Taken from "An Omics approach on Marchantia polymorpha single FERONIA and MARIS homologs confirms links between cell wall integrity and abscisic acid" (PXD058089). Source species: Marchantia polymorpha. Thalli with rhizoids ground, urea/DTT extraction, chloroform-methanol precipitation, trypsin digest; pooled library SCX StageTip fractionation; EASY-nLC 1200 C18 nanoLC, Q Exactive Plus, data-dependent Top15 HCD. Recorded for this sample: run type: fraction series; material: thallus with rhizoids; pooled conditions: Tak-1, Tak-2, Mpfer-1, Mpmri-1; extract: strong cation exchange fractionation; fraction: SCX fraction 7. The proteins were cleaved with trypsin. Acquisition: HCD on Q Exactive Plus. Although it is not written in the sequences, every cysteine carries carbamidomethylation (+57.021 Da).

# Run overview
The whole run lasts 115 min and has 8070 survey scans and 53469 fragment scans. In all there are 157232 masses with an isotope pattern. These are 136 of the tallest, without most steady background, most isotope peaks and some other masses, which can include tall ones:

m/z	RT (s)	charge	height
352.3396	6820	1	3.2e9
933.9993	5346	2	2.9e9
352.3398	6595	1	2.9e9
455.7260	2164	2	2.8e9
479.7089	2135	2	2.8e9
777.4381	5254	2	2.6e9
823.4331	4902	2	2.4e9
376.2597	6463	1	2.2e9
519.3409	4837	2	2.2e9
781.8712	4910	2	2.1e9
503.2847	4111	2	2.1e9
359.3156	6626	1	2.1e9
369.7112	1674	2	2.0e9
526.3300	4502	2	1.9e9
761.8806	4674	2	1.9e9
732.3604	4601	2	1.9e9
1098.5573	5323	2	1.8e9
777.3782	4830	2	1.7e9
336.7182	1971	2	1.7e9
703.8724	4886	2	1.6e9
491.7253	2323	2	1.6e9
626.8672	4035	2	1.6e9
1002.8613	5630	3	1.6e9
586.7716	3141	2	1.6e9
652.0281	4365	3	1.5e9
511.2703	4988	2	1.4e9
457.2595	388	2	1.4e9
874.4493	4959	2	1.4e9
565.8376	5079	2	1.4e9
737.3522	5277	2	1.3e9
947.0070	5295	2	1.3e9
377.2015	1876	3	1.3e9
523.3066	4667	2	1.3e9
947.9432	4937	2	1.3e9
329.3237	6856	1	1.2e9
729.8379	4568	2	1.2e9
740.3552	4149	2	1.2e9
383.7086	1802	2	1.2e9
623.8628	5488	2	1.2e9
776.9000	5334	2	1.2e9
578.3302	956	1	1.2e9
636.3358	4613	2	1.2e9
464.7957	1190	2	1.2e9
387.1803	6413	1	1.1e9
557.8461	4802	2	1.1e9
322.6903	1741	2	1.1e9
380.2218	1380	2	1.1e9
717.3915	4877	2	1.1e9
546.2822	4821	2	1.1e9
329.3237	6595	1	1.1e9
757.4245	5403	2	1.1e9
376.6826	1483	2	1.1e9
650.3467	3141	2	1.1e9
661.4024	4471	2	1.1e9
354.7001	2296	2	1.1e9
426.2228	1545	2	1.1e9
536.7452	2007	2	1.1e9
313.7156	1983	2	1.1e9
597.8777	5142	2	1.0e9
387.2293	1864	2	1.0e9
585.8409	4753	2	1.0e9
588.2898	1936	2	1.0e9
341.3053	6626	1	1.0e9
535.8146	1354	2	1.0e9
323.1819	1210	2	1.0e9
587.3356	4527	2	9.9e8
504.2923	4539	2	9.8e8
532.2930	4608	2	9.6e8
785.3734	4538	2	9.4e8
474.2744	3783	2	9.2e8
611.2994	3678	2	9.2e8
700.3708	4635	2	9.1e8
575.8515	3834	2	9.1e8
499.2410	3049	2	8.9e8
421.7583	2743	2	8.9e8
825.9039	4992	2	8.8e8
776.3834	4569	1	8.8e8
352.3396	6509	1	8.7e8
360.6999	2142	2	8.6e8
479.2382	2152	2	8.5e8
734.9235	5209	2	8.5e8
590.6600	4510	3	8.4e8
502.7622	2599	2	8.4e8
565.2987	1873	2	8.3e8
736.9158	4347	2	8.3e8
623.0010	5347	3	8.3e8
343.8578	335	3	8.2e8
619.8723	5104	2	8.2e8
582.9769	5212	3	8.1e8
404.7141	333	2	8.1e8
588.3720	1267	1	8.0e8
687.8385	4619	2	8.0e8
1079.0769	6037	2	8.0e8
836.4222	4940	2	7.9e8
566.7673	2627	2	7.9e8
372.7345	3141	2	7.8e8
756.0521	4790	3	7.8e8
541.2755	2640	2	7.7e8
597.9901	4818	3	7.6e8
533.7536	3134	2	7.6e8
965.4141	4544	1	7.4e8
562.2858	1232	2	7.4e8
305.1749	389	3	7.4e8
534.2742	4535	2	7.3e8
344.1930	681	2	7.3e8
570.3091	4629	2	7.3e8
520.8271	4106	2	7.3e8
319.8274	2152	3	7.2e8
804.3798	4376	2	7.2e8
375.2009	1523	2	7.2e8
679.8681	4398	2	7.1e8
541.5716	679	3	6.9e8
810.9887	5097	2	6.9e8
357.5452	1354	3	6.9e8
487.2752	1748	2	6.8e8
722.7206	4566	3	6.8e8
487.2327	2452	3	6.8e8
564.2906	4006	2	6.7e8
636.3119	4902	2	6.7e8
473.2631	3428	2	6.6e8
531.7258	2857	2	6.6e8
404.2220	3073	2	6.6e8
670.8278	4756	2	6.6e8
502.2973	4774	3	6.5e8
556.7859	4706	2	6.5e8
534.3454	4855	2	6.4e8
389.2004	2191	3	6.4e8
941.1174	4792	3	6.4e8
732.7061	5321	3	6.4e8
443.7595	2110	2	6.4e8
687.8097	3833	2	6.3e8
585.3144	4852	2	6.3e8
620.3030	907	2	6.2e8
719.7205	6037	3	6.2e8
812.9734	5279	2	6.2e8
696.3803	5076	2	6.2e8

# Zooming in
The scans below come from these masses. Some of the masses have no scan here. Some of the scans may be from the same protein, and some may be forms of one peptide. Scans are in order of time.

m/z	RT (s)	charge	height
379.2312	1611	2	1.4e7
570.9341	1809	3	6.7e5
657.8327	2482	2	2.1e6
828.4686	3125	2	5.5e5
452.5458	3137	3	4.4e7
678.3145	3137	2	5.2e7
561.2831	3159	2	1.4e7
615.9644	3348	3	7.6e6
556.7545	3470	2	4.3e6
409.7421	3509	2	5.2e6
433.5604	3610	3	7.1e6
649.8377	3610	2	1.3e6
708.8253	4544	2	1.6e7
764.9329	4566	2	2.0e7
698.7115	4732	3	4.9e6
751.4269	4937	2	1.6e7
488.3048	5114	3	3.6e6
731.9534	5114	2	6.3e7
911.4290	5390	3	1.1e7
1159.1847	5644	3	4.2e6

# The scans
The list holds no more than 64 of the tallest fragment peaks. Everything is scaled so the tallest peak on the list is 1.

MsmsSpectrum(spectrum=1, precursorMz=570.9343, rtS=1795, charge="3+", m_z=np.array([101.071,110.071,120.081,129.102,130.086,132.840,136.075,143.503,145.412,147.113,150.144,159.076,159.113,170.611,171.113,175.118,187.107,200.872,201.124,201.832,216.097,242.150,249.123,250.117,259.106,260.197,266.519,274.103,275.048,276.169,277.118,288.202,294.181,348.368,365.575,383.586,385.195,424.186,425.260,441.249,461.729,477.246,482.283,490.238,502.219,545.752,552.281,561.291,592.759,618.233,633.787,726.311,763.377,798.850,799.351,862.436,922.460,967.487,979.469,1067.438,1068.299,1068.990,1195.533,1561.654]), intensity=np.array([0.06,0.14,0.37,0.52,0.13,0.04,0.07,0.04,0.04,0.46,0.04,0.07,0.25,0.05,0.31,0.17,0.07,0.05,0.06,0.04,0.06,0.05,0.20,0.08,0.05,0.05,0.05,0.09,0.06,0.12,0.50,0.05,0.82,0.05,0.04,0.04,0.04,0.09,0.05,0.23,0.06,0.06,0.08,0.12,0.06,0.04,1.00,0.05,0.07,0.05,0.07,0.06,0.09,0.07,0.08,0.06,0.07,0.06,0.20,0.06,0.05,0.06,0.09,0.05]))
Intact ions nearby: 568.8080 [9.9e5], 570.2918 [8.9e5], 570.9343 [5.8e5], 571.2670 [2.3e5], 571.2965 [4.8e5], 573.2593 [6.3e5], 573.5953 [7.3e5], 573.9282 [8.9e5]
Candidates, best first: {"IGASDASEGPNNDGHIR via the M+1 peak": "99%"}
Peak labels: 171.11 (b(2)+); 979.47 (y(9)+); 175.12 (y(1)+); 110.07 (imm(H)); 490.24 (y(9)++); 1195.53 (y(11)+); 799.35 (y(16)++ isotope); 482.28 (y(4)+); 633.79 (y(12)++); 922.46 (y(8)+); 798.85 (y(16)++); 461.73 (y(8)++); 726.31 (y(14)-NH3++); 288.20 (y(2)+); 425.26 (y(3)+); 242.15 (b(3)+); 545.75 (y(10)-H2O++)

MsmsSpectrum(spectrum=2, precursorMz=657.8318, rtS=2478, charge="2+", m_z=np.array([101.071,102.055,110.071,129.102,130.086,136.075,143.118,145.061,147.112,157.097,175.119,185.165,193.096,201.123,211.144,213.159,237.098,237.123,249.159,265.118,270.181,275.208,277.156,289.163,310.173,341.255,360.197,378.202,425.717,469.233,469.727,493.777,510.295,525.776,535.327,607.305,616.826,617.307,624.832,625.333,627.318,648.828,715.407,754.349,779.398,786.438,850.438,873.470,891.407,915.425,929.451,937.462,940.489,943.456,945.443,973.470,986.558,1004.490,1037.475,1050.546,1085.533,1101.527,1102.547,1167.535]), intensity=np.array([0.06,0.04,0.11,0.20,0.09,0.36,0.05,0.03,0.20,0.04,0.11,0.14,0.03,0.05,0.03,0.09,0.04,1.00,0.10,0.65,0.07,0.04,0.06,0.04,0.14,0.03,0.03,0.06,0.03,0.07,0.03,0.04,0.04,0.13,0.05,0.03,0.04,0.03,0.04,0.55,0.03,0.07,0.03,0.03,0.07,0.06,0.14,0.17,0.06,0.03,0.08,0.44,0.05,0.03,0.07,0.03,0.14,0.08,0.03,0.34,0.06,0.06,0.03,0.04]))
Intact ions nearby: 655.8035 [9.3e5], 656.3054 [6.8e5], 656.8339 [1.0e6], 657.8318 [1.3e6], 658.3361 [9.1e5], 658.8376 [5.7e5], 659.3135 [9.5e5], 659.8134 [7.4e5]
Candidates, best first: {"TYLSAEDM[+15.9949]LKK": "99%"}
Peak labels: 237.12 (a(2)+); 265.12 (b(2)+); 937.46 (y(8)+); 136.08 (imm(Y)); 1050.55 (y(9)+); 129.10 (y(1)-H2O+); 147.11 (y(1)+); 873.47 (y(8)-CH4SO+); 850.44 (y(7)+); 525.78 (y(9)++); 249.16 (internal YL-CO); 130.09 (y(1)-NH3+); 648.83 (precursor-H2O++); 779.40 (y(6)+); 469.23 (y(8)++); 786.44 (y(7)-CH4SO+); 378.20 (b(3)+); 277.16 (internal YL); 201.12 (internal LS); 535.33 (y(4)+); 102.06 (imm(E)); 493.78 (y(9)-CH4SO++); 275.21 (y(2)+); 607.31 (y(10)++); 425.72 (y(7)++); 360.20 (b(3)-H2O+)

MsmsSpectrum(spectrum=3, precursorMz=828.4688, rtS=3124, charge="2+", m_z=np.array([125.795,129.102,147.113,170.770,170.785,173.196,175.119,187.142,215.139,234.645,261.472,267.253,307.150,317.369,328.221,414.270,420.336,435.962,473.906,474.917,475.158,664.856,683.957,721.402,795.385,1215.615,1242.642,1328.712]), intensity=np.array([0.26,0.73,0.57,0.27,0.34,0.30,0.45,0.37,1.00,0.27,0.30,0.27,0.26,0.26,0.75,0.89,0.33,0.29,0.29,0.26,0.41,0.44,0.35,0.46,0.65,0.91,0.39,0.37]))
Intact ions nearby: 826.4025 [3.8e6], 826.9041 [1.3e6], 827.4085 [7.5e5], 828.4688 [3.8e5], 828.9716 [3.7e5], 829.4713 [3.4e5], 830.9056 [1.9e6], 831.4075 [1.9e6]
Candidates, best first: {"TLLLSDNKNTAAPAVK": "90%"}
Peak labels: 215.14 (b(2)+); 414.27 (y(4)+); 328.22 (b(3)+); 129.10 (y(1)-H2O+); 147.11 (y(1)+); 721.40 (y(14)++); 664.86 (y(13)++); 187.14 (a(2)+); 1328.71 (y(13)+)

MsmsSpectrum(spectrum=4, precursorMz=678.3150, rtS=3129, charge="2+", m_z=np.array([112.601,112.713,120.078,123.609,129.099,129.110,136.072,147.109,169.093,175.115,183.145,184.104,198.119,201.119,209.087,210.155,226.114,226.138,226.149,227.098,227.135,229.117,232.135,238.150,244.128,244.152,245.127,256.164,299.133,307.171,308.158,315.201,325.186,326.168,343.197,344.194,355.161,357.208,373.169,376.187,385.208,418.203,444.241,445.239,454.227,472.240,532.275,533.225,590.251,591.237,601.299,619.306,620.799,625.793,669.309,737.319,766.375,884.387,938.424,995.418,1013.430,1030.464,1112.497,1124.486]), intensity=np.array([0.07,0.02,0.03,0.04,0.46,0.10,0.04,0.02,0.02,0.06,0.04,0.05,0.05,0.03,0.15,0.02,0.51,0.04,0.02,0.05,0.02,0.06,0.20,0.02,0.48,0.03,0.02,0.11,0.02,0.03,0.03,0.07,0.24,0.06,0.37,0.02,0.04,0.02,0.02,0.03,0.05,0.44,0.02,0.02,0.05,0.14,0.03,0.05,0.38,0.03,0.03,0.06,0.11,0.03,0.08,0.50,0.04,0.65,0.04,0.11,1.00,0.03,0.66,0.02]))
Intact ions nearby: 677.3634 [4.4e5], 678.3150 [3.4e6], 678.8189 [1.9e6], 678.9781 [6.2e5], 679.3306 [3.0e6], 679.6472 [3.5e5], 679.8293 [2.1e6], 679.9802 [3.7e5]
Candidates, best first: {"DKVEFFGDGEGR": "99%"}
Peak labels: 1013.43 (y(9)+); 1112.50 (y(10)+); 884.39 (y(8)+); 737.32 (y(7)+); 244.13 (b(2)+); 418.20 (y(4)+); 590.25 (y(6)+); 343.20 (b(3)+); 325.19 (b(3)-H2O+); 472.24 (b(4)+); 995.42 (y(9)-H2O+); 620.80 (y(11)++); 669.31 (precursor-H2O++); 315.20 (a(3)+); 326.17 (b(3)-NH3+); 229.12 (internal VE); 619.31 (b(5)+); 533.23 (y(5)+); 454.23 (b(4)-H2O+); 766.38 (b(6)+); 938.42 (b(8)+); 376.19 (internal VEF); 601.30 (b(5)-H2O+); 444.24 (a(4)+); 1124.49 (b(10)+)

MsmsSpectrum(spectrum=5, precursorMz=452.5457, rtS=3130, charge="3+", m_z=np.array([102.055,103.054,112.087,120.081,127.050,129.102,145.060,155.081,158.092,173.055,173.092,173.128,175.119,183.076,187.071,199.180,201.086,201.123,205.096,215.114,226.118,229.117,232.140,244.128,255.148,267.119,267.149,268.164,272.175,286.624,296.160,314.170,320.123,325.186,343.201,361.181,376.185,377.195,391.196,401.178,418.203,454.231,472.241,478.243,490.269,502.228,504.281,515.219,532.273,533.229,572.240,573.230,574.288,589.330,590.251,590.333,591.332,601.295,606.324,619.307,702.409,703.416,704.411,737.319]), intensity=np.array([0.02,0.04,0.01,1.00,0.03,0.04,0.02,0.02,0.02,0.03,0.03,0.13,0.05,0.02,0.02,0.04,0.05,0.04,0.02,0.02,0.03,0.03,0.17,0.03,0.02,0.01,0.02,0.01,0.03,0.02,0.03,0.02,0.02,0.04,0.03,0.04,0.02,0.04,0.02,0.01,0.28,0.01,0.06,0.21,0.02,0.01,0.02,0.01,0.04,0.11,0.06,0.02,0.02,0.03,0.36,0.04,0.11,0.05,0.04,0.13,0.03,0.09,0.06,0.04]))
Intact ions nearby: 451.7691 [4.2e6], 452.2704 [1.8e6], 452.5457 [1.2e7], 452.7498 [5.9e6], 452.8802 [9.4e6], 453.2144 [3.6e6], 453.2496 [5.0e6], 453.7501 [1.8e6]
Same neutral mass as scan 4, in a different charge state and at about the same time. The peaks in common include that scan's b(2)+, b(3)+, b(4)+, b(5)+, y(4)+, y(5)+, y(6)+ and y(7)+.
Candidates, best first: {"DKVEFFGDGEGR": "99%"}
Peak labels: 120.08 (imm(F)); 590.25 (y(6)+); 418.20 (y(4)+); 232.14 (y(2)+); 619.31 (b(5)+); 533.23 (y(5)+); 572.24 (y(6)-H2O+); 472.24 (b(4)+); 175.12 (y(1)+); 601.30 (b(5)-H2O+); 201.12 (internal VE-CO); 325.19 (b(3)-H2O+); 737.32 (y(7)+); 361.18 (y(3)+); 173.06 (internal GD); 244.13 (b(2)+); 229.12 (internal VE); 226.12 (b(2)-H2O+); 343.20 (b(3)+); 376.19 (internal VEF); 145.06 (internal GD-CO); 215.11 (y(2)-NH3+); 102.06 (imm(E)); 158.09 (y(1)-NH3+); 573.23 (y(6)-NH3+); 187.07 (internal GE); 286.62 (y(6)-H2O++); 504.28 (internal KVEF); 320.12 (internal FGD); 205.10 (internal FG); 401.18 (y(4)-NH3+); 267.12 (y(5)++); 515.22 (y(5)-H2O+); 454.23 (b(4)-H2O+); 112.09 (imm(R-NH3))

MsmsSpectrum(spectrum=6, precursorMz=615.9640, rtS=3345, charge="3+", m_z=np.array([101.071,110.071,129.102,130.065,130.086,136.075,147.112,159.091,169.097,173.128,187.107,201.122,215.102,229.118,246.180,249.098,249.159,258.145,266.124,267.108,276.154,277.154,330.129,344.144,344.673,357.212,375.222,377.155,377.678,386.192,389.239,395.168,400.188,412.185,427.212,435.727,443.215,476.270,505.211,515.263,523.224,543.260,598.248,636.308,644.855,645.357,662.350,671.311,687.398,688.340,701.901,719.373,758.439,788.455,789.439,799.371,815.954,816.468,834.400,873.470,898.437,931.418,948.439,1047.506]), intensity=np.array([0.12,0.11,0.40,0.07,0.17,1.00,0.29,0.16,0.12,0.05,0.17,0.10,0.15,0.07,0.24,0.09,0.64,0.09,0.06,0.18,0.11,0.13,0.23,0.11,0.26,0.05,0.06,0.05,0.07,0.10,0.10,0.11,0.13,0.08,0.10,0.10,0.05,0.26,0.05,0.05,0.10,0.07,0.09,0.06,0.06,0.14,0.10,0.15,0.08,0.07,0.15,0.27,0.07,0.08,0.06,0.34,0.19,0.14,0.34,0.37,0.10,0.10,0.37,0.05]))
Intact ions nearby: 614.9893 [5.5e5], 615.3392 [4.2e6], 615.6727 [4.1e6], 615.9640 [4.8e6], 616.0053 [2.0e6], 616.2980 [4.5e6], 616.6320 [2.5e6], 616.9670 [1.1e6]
Candidates, best first: unidentified

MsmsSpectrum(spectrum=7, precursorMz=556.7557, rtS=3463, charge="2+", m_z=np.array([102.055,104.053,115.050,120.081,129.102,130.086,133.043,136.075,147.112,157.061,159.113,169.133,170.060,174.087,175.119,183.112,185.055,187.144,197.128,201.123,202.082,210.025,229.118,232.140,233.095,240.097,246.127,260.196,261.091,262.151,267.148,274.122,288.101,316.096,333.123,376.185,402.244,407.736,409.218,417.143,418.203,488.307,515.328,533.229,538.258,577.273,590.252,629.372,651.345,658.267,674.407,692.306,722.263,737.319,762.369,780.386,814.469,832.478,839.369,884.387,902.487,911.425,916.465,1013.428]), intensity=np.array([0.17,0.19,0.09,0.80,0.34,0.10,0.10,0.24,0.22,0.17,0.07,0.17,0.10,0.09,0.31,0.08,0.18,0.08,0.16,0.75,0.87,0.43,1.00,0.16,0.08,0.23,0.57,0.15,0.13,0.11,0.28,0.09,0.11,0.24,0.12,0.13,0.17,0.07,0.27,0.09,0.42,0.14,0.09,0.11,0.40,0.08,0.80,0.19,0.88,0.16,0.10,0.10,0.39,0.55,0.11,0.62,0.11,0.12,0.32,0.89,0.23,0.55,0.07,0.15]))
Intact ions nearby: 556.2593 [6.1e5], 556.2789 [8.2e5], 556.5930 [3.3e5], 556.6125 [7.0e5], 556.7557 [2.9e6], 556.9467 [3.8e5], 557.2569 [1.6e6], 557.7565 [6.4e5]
Against scan 5, this peptide measures about 243.12 Da lighter. Shared peaks include that scan's y(1)+, y(2)+, y(4)+, y(5)+, y(6)+ and y(7)+. Shifted by that mass: that scan's b(4)+ to 229.12 (b(2)+ here), b(5)+ to 376.19 (b(3)+ here).
Candidates, best first: {"VEFFGDGEGR": "99%"}
Peak labels: 229.12 (b(2)+); 884.39 (y(8)+); 120.08 (imm(F)); 590.25 (y(6)+); 201.12 (a(2)+); 737.32 (y(7)+); 418.20 (y(4)+); 175.12 (y(1)+); 102.06 (imm(E)); 232.14 (y(2)+); 1013.43 (y(9)+); 376.19 (b(3)+); 533.23 (y(5)+)

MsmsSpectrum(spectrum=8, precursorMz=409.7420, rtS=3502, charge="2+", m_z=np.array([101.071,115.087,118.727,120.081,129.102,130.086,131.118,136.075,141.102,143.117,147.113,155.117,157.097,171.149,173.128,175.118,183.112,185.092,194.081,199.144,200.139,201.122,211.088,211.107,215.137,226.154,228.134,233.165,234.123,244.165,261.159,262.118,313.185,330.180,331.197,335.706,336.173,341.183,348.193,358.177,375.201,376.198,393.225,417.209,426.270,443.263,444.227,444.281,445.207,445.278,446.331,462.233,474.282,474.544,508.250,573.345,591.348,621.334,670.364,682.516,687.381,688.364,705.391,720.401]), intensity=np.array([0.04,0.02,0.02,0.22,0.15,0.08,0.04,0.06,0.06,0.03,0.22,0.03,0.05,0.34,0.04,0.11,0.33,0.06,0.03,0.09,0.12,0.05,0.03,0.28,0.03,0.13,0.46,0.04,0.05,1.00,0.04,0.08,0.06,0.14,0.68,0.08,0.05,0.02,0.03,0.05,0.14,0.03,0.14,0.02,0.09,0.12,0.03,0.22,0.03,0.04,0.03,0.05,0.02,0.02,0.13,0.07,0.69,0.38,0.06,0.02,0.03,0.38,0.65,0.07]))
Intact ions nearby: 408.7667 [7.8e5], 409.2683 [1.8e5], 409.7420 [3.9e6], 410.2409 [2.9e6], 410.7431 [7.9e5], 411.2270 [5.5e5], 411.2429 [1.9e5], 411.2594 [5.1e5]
Candidates, best first: {"LNFLSPK": "99%"}
Peak labels: 244.17 (y(2)+); 591.35 (y(5)+); 331.20 (y(3)+); 705.39 (y(6)+); 228.13 (b(2)+); 688.36 (y(6)-NH3+); 183.11 (internal LS-H2O); 211.11 (b(2)-NH3+); 120.08 (imm(F)); 444.28 (y(4)+); 147.11 (y(1)+); 129.10 (y(1)-H2O+); 375.20 (b(3)+); 330.18 (internal FLS-H2O); 226.15 (y(2)-H2O+); 200.14 (a(2)+); 426.27 (y(4)-H2O+); 130.09 (y(1)-NH3+); 262.12 (internal NF); 185.09 (internal SP); 313.19 (y(3)-H2O+); 234.12 (internal NF-CO); 358.18 (b(3)-NH3+); 201.12 (internal LS); 462.23 (internal NFLS); 157.10 (internal SP-CO); 261.16 (internal FL); 233.17 (internal FL-CO); 173.13 (internal LS-CO); 348.19 (internal FLS); 687.38 (y(6)-H2O+)

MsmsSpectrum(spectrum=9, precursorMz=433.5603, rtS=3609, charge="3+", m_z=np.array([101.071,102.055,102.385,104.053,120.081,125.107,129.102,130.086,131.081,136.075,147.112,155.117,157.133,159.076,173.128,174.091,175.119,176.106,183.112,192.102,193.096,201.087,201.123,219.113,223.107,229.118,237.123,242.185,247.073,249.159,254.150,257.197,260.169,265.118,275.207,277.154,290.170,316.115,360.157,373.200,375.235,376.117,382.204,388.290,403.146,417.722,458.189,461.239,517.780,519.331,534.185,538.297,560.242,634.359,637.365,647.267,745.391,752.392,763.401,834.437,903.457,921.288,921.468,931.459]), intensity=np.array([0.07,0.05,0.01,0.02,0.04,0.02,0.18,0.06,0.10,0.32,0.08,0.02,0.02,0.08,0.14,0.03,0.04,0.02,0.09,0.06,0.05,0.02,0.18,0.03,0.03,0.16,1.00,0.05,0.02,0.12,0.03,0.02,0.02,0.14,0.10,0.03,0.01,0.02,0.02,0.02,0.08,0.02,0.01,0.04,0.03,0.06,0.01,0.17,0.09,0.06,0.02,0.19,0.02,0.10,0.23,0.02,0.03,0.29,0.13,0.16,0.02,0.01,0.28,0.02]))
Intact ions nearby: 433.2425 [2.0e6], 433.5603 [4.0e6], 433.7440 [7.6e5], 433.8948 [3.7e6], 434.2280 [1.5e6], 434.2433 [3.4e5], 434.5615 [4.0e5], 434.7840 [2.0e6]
Against scan 2, the neutral mass is about 15.99 Da lighter. Recurring here: that scan's b(2)+, y(1)+ and y(2)+. Shifted by that mass, divided by the ion's charge: that scan's y(4)+ to 519.33, y(6)+ to 763.40, y(7)+ to 834.44, y(7)++ to 417.72, y(8)+ to 921.47.
Candidates, best first: {"TYLSAEDMLKK": "99%"}
Peak labels: 237.12 (a(2)+); 136.08 (imm(Y)); 921.47 (y(8)+); 201.12 (internal LS); 129.10 (y(1)-H2O+); 461.24 (y(8)++); 834.44 (y(7)+); 265.12 (b(2)+); 173.13 (internal LS-CO); 763.40 (y(6)+); 249.16 (internal YL-CO); 131.08 (internal SA-CO); 634.36 (y(5)+); 275.21 (y(2)+); 183.11 (internal LS-H2O); 517.78 (y(9)++); 147.11 (y(1)+); 159.08 (internal SA); 417.72 (y(7)++); 519.33 (y(4)+); 130.09 (y(1)-NH3+); 242.19 (internal LK); 102.06 (imm(E)); 388.29 (y(3)+); 277.15 (internal YL); 745.39 (y(6)-H2O+); 403.15 (internal SAED); 373.20 (y(6)-H2O++); 201.09 (internal AE); 257.20 (y(2)-H2O+); 903.46 (y(8)-H2O+); 104.05 (imm(M)); 376.12 (internal EDM); 260.17 (y(4)++); 360.16 (internal DML); 247.07 (internal DM); 316.12 (internal AED); 382.20 (y(6)++)

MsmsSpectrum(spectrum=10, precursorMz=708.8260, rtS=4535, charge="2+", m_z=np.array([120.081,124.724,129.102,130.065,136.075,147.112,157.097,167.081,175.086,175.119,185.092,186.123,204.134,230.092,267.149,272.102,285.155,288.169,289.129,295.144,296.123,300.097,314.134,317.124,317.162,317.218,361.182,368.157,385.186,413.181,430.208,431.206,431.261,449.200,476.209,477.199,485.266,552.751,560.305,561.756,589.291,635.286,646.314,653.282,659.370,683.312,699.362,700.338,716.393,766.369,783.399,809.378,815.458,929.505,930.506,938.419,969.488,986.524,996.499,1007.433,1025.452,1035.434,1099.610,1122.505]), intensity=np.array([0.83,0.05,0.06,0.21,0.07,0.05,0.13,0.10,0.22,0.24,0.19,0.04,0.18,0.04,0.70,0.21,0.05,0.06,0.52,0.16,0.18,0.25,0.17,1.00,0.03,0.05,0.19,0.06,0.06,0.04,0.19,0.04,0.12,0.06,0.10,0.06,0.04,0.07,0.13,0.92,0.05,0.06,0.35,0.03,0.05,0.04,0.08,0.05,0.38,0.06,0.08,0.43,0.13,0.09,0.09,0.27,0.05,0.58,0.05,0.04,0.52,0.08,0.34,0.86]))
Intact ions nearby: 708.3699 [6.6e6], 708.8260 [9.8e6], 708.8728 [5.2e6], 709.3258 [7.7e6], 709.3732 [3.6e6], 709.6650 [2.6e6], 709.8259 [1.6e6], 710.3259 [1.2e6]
Candidates, best first: {"FFPSEYGLDADR": "99%"}
Peak labels: 561.76 (y(10)++); 1122.51 (y(10)+); 120.08 (imm(F)); 267.15 (a(2)+); 1025.45 (y(9)+); 809.38 (y(7)+); 646.31 (y(6)+); 938.42 (y(8)+); 175.12 (y(1)+); 361.18 (y(3)+); 185.09 (internal PS); 296.12 (internal PSE-H2O); 314.13 (internal PSE); 295.14 (b(2)+); 157.10 (internal PS-CO); 476.21 (y(4)+); 167.08 (internal PS-H2O); 136.08 (imm(Y)); 552.75 (y(10)-H2O++); 449.20 (internal YGLD); 635.29 (y(11)++); 477.20 (internal PSEY); 589.29 (y(5)+); 1007.43 (y(9)-H2O+)

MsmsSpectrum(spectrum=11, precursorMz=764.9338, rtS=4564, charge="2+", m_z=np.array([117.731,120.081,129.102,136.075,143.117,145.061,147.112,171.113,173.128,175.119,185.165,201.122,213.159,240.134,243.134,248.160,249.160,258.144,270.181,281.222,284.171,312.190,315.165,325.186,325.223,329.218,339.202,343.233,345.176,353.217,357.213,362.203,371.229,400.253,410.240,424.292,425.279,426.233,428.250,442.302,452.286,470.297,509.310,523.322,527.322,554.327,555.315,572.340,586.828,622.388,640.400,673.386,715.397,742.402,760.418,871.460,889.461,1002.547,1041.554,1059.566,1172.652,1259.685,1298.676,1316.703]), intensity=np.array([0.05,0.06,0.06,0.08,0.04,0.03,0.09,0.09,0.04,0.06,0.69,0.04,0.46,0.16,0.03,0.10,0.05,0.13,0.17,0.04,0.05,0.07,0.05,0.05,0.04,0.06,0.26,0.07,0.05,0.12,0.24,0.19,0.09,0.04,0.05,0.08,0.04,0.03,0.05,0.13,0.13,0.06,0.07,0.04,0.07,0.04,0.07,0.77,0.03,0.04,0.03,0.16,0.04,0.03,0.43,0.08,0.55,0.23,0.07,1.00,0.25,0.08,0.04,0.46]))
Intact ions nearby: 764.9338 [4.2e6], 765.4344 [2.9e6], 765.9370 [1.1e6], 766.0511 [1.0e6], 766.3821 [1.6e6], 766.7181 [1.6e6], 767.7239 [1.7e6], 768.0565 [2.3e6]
Candidates, best first: {"VLGSLGLESTPINTK": "99%"}
Peak labels: 1059.57 (y(10)+); 572.34 (y(5)+); 185.17 (a(2)+); 889.46 (y(8)+); 1316.70 (y(13)+); 213.16 (b(2)+); 760.42 (y(7)+); 339.20 (b(4)-H2O+); 1172.65 (y(11)+); 357.21 (b(4)+); 1002.55 (y(9)+); 362.20 (y(3)+); 270.18 (b(3)+); 673.39 (y(6)+); 240.13 (internal LGS-H2O); 258.14 (internal LGS); 442.30 (a(5)+); 452.29 (b(5)-H2O+); 248.16 (y(2)+); 371.23 (internal LGSL); 147.11 (y(1)+); 171.11 (internal LG); 1259.69 (y(12)+); 509.31 (b(6)-H2O+); 1041.55 (y(10)-H2O+); 555.32 (y(5)-NH3+); 527.32 (b(6)+); 312.19 (internal TPI); 470.30 (b(5)+); 329.22 (a(4)+); 129.10 (y(1)-H2O+); 345.18 (y(3)-NH3+); 315.17 (internal GSLG); 325.19 (internal PIN); 715.40 (y(14)++); 143.12 (internal LG-CO); 201.12 (internal SL); 173.13 (internal SL-CO); 622.39 (b(7)-H2O+); 554.33 (y(5)-H2O+); 243.13 (internal LE); 145.06 (internal GS); 640.40 (b(7)+); 742.40 (y(7)-H2O+); 586.83 (y(11)++); 426.23 (internal TPIN)

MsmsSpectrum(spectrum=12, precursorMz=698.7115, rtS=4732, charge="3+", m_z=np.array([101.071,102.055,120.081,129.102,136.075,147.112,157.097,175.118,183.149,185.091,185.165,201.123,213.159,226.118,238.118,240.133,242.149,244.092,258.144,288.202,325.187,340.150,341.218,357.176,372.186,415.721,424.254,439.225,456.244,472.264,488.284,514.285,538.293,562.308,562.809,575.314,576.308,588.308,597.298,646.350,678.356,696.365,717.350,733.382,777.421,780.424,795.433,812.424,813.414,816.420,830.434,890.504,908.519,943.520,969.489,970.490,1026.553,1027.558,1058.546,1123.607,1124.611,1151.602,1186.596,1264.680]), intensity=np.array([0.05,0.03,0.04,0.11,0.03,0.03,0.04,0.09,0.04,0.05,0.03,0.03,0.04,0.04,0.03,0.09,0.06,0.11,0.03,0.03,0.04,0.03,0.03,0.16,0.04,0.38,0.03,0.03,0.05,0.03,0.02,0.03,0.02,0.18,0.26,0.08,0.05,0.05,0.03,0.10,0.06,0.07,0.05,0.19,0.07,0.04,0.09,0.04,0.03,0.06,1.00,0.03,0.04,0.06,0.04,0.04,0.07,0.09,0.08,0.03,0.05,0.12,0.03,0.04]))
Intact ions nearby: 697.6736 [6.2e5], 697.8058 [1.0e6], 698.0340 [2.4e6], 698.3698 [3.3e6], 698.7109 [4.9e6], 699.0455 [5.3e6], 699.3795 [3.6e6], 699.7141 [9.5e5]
Candidates, best first: {"EKNPQVVLQDLPSASALER": "99%"}
Peak labels: 830.43 (y(8)+); 415.72 (y(8)++); 733.38 (y(7)+); 357.18 (internal LQD); 1151.60 (b(10)+); 244.09 (internal QD); 646.35 (y(6)+); 795.43 (b(7)+); 240.13 (b(2)-H2O+); 175.12 (y(1)+); 1058.55 (y(10)+); 575.31 (y(5)+); 696.37 (b(6)+); 777.42 (b(7)-H2O+); 678.36 (b(6)-H2O+); 242.15 (internal LQ); 943.52 (y(9)+); 456.24 (internal VLQD); 576.31 (b(10)++); 101.07 (imm(Q)); 185.09 (internal PS); 226.12 (b(4)-H2O++); 372.19 (b(3)+); 908.52 (b(8)+); 325.19 (internal PQV); 1264.68 (b(11)+); 812.42 (y(8)-H2O+); 157.10 (internal PS-CO); 213.16 (internal VL); 1123.61 (a(10)+); 102.06 (a(1)+); 424.25 (internal PQVV); 258.14 (b(2)+); 185.17 (internal VL-CO); 890.50 (b(8)-H2O+); 472.26 (y(9)++); 597.30 (b(5)+); 1186.60 (y(11)+); 341.22 (internal VLQ); 813.41 (y(8)-NH3+); 488.28 (y(4)+)

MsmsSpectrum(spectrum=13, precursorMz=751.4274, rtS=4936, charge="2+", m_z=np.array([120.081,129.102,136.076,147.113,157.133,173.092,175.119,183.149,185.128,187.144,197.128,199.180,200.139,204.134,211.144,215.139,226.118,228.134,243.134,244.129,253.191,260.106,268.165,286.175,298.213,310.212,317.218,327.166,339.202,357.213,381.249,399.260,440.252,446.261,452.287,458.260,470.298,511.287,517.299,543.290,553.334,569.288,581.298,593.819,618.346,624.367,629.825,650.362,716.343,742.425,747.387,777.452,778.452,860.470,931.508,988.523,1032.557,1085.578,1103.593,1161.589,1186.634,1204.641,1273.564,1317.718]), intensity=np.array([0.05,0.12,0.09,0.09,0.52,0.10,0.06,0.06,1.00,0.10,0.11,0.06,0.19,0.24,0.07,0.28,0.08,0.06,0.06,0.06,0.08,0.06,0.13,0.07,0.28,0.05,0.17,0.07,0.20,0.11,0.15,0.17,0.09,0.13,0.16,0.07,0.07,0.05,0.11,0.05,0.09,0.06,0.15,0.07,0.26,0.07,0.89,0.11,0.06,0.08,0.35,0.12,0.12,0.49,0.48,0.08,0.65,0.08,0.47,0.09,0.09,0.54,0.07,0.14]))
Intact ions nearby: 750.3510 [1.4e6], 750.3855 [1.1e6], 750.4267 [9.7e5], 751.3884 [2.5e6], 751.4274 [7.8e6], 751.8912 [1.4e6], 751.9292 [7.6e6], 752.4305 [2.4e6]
Candidates, best first: {"ALLTATALETAELGK": "99%"}
Peak labels: 185.13 (b(2)+); 1032.56 (y(10)+); 1204.64 (y(12)+); 157.13 (a(2)+); 860.47 (y(8)+); 931.51 (y(9)+); 1103.59 (y(11)+); 747.39 (y(7)+); 215.14 (internal LT); 298.21 (b(3)+); 618.35 (y(6)+); 204.13 (y(2)+); 317.22 (y(3)+); 399.26 (b(4)+); 452.29 (b(5)-H2O+); 381.25 (b(4)-H2O+); 1317.72 (y(13)+); 268.17 (internal LTA-H2O); 446.26 (y(4)+); 129.10 (y(1)-H2O+); 357.21 (internal ATAL); 197.13 (internal LT-H2O); 517.30 (y(5)+); 650.36 (y(13)-H2O++); 187.14 (internal LT-CO); 173.09 (internal TA); 1186.63 (y(12)-H2O+); 553.33 (b(6)-H2O+); 147.11 (y(1)+); 226.12 (internal ATA-H2O); 1085.58 (y(11)-H2O+); 742.43 (precursor-H2O++); 470.30 (b(5)+); 593.82 (y(12)-H2O++); 624.37 (b(7)-H2O+); 286.18 (internal LTA); 243.13 (internal LE); 244.13 (internal ATA); 543.29 (y(11)-H2O++)

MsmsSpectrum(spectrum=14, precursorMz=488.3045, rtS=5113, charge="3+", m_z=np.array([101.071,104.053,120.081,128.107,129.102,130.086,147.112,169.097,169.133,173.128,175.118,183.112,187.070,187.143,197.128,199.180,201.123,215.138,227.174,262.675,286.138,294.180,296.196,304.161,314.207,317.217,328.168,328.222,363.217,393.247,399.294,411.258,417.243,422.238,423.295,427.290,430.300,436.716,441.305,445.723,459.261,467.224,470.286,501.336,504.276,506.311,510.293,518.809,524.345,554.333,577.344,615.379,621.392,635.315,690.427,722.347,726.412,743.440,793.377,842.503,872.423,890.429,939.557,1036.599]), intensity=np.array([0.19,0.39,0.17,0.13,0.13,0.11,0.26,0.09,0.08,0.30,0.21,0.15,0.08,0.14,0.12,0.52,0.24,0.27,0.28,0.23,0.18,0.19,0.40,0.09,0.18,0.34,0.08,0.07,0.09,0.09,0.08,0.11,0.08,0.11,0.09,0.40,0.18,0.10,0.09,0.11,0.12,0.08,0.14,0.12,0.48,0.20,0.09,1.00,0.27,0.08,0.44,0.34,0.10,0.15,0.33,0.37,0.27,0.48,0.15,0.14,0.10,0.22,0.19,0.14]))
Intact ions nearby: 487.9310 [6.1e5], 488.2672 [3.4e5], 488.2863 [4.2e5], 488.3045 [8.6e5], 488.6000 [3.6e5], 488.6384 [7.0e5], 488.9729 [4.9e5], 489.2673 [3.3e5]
Candidates, best first: {"VTLLPPVQNAIGIK": "99%"}
Peak labels: 518.81 (y(10)++); 199.18 (internal LL-CO); 743.44 (y(7)+); 427.29 (b(4)+); 296.20 (b(3)-H2O+); 615.38 (y(6)+); 317.22 (y(3)+); 173.13 (a(2)+); 227.17 (internal LL); 524.35 (b(5)+); 726.41 (y(7)-NH3+); 215.14 (internal TL); 147.11 (y(1)+); 201.12 (b(2)+); 101.07 (imm(Q)); 294.18 (internal PPV); 939.56 (y(9)+); 314.21 (b(3)+); 430.30 (y(4)+); 183.11 (b(2)-H2O+); 842.50 (y(8)+); 187.14 (internal TL-CO); 470.29 (y(9)++); 1036.60 (y(10)+); 129.10 (y(1)-H2O+); 197.13 (internal PV); 501.34 (y(5)+); 130.09 (y(1)-NH3+); 422.24 (internal PPVQ); 621.39 (b(6)+); 510.29 (y(10)-NH3++); 169.13 (internal PV-CO); 399.29 (a(4)+); 328.22 (internal TLL)

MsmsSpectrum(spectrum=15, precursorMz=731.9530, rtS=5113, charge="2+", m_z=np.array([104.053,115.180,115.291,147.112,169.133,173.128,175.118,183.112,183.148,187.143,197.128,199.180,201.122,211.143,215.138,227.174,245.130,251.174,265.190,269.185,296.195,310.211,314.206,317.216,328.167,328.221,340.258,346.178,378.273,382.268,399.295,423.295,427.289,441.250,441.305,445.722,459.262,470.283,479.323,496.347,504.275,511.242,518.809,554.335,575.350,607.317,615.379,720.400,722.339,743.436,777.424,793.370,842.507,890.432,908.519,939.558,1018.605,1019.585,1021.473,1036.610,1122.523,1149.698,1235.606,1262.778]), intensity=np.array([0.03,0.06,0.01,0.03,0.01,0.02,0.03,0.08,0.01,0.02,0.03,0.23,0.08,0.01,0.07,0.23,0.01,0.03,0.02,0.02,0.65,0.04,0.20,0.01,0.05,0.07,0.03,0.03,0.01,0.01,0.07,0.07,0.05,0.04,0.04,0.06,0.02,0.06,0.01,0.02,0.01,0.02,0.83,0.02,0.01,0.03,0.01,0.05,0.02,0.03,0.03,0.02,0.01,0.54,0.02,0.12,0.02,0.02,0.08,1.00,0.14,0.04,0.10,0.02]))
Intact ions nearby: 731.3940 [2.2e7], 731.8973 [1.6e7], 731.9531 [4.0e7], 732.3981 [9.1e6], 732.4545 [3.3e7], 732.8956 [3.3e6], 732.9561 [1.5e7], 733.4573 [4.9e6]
The same neutral mass as scan 14, in a different charge state and at about the same time. Recurring here: scan 14's y(3)+, y(6)+, y(7)+, y(8)+, y(9)+, y(9)++, y(10)+ and y(10)++.
Candidates, best first: {"VTLLPPVQNAIGIK": "99%"}
Peak labels: 1036.61 (y(10)+); 518.81 (y(10)++); 296.20 (b(3)-H2O+); 227.17 (internal LL); 199.18 (internal LL-CO); 314.21 (b(3)+); 939.56 (y(9)+); 183.11 (b(2)-H2O+); 201.12 (b(2)+); 399.30 (a(4)+); 215.14 (internal TL); 328.22 (internal TLL); 470.28 (y(9)++); 427.29 (b(4)+); 1149.70 (y(11)+); 310.21 (internal TLL-H2O); 197.13 (internal PV); 147.11 (y(1)+); 743.44 (y(7)+); 607.32 (internal PPVQNA); 1019.59 (y(10)-NH3+); 173.13 (a(2)+); 1262.78 (y(12)+); 187.14 (internal TL-CO); 615.38 (y(6)+); 169.13 (internal PV-CO); 211.14 (internal LP); 575.35 (y(11)++); 317.22 (y(3)+); 183.15 (internal LP-CO); 842.51 (y(8)+)

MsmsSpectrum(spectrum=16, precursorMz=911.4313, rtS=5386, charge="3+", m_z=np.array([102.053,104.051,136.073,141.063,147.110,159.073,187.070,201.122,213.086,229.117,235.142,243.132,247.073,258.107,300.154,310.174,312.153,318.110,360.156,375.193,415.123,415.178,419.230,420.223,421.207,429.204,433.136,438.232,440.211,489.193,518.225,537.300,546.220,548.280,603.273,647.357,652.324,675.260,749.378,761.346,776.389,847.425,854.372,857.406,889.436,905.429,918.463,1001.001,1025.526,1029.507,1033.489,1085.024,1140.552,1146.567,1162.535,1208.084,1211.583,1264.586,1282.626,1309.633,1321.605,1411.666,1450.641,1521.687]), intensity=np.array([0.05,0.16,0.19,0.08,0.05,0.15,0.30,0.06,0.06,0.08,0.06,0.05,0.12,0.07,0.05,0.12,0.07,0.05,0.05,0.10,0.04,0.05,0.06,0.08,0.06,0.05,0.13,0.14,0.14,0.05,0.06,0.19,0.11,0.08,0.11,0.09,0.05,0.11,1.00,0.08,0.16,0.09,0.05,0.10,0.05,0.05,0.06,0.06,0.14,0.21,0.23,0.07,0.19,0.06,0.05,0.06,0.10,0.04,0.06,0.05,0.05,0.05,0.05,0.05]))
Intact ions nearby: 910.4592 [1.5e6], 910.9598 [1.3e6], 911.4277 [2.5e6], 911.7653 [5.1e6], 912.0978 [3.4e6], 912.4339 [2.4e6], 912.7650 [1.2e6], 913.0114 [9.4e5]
Candidates, best first: {"GEMDLEPLAHEVEAADLYPDVQYK": "99%"}
Peak labels: 749.38 (y(6)+); 187.07 (b(2)+); 1029.51 (y(18)++); 537.30 (y(4)+); 1140.55 (y(9)+); 136.07 (imm(Y)); 104.05 (imm(M)); 159.07 (a(2)+); 440.21 (internal PDVQ); 1025.53 (y(8)+); 438.23 (y(3)+); 433.14 (b(4)+); 247.07 (internal MD); 310.17 (y(2)+); 603.27 (internal PDVQY); 675.26 (b(6)+); 546.22 (b(5)+); 1211.58 (y(10)+); 375.19 (y(6)++); 229.12 (internal DL); 548.28 (internal PLAHE); 761.35 (b(14)++); 420.22 (y(3)-H2O+); 258.11 (internal AAD); 1085.02 (y(19)-H2O++); 312.15 (internal PDV); 1282.63 (y(11)+); 518.23 (a(5)+); 421.21 (y(3)-NH3+); 213.09 (internal PD); 201.12 (internal DL-CO); 1208.08 (y(21)++); 1411.67 (y(12)+); 318.11 (b(3)+); 1521.69 (b(14)+); 360.16 (internal MDL); 243.13 (internal LE); 652.32 (y(5)+); 1321.61 (b(12)+); 102.05 (imm(E)); 905.43 (precursor-H2O+++); 300.15 (internal VEA); 854.37 (b(16)++); 147.11 (y(1)+); 1450.64 (b(13)+); 1264.59 (y(22)-H2O++); 415.12 (b(4)-H2O+)

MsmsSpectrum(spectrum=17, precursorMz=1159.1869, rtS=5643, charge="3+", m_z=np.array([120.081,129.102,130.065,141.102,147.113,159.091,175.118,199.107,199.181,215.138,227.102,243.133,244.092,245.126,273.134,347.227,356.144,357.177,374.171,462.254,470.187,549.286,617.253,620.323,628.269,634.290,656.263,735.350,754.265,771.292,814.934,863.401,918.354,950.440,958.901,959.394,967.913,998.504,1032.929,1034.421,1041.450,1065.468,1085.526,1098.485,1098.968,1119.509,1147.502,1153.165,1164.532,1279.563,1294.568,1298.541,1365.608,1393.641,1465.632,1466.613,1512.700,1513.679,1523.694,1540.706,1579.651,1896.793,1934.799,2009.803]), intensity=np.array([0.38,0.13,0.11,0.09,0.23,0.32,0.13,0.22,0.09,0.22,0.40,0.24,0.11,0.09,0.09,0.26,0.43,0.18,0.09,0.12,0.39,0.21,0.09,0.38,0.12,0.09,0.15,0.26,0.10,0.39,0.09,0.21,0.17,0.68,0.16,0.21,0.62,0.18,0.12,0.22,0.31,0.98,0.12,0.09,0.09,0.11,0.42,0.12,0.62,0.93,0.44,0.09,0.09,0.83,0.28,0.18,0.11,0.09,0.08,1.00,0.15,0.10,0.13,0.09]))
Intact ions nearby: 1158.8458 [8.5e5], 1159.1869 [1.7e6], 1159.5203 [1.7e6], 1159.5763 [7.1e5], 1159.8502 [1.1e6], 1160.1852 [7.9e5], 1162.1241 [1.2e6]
Candidates, best first: {"LENFYDDHLFVFPEENWDVDSQDASDSLK via the M+1 peak": "99%"}
Peak labels: 1540.71 (b(12)+); 1065.47 (y(10)+); 1279.56 (y(12)+); 1393.64 (b(11)+); 950.44 (y(9)+); 1164.53 (y(11)+); 967.91 (y(17)++); 1294.57 (b(10)+); 356.14 (internal PEE); 1147.50 (b(9)+); 227.10 (internal PE); 470.19 (internal PEEN); 771.29 (internal PEENWD); 120.08 (imm(F)); 620.32 (y(6)+); 159.09 (imm(W)); 1041.45 (y(18)++); 1465.63 (y(13)+); 735.35 (y(7)+); 347.23 (y(3)+); 243.13 (b(2)+); 147.11 (y(1)+); 1034.42 (b(8)+); 199.11 (internal PE-CO); 215.14 (a(2)+); 959.39 (y(17)-NH3++); 549.29 (y(5)+); 863.40 (y(8)+); 357.18 (b(3)+); 958.90 (y(17)-H2O++); 656.26 (internal PEENW); 129.10 (y(1)-H2O+); 1032.93 (y(18)-NH3++); 462.25 (y(4)+); 1153.17 (precursor-NH3+++); 1119.51 (a(9)+); 244.09 (internal EN); 374.17 (internal FPE); 1098.49 (b(17)++); 245.13 (internal FP); 1523.69 (b(12)-NH3+)

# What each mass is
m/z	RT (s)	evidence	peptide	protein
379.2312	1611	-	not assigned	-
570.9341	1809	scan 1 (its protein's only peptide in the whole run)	IGASDASEGPNNDGHIR via the M+1 peak	Nuclear receptor corepressor 1 (A0A176W169) (rests on one peptide)
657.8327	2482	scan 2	TYLSAEDM[+15.9949]LKK	NmrA-like domain-containing protein (A0A176WN54)
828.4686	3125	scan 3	TLLLSDNKNTAAPAVK	Prephenate/arogenate dehydrogenase domain-containing protein (A0A176W000)
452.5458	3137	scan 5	DKVEFFGDGEGR	NmrA-like domain-containing protein (A0A176WN54)
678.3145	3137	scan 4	DKVEFFGDGEGR	NmrA-like domain-containing protein (A0A176WN54)
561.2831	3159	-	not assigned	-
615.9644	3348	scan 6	not assigned	-
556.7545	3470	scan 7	VEFFGDGEGR	NmrA-like domain-containing protein (A0A176WN54)
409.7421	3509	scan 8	LNFLSPK	NmrA-like domain-containing protein (A0A176WN54)
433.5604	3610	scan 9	TYLSAEDMLKK	NmrA-like domain-containing protein (A0A176WN54)
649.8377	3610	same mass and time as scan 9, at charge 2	TYLSAEDMLKK	NmrA-like domain-containing protein (A0A176WN54)
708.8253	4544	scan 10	FFPSEYGLDADR	NmrA-like domain-containing protein (A0A176WN54)
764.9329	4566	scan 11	VLGSLGLESTPINTK	Prephenate/arogenate dehydrogenase domain-containing protein (A0A176W000)
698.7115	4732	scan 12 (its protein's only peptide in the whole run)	EKNPQVVLQDLPSASALER	riboflavin kinase (A0A176W114) (rests on one peptide)
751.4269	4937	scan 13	ALLTATALETAELGK	Uncharacterized protein (A0A176VV83)
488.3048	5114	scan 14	VTLLPPVQNAIGIK	NmrA-like domain-containing protein (A0A176WN54)
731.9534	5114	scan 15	VTLLPPVQNAIGIK	NmrA-like domain-containing protein (A0A176WN54)
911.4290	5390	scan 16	GEMDLEPLAHEVEAADLYPDVQYK	NmrA-like domain-containing protein (A0A176WN54)
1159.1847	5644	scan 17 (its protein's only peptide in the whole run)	LENFYDDHLFVFPEENWDVDSQDASDSLK via the M+1 peak	riboflavin kinase (A0A176W114) (rests on one peptide)

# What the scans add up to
- Scans 2, 4, 5, 7, 8, 9, 10, 14, 15 and 16: 7 peptides of NmrA-like domain-containing protein (AXG93_1487s1260, A0A176WN54). These scans cover residues 109-134, 175-186, 219-225, 242-252 and 281-304 of its 314 residues.
- Scans 3 and 11: 2 peptides of Prephenate/arogenate dehydrogenase domain-containing protein (AXG93_4324s1360, A0A176W000). These scans cover residues 257-271 and 372-387 of its 420 residues.
- Scans 12 and 17: 2 peptides of riboflavin kinase (AXG93_3786s1210, A0A176W114). These scans cover residues 153-181 and 305-323 of its 533 residues.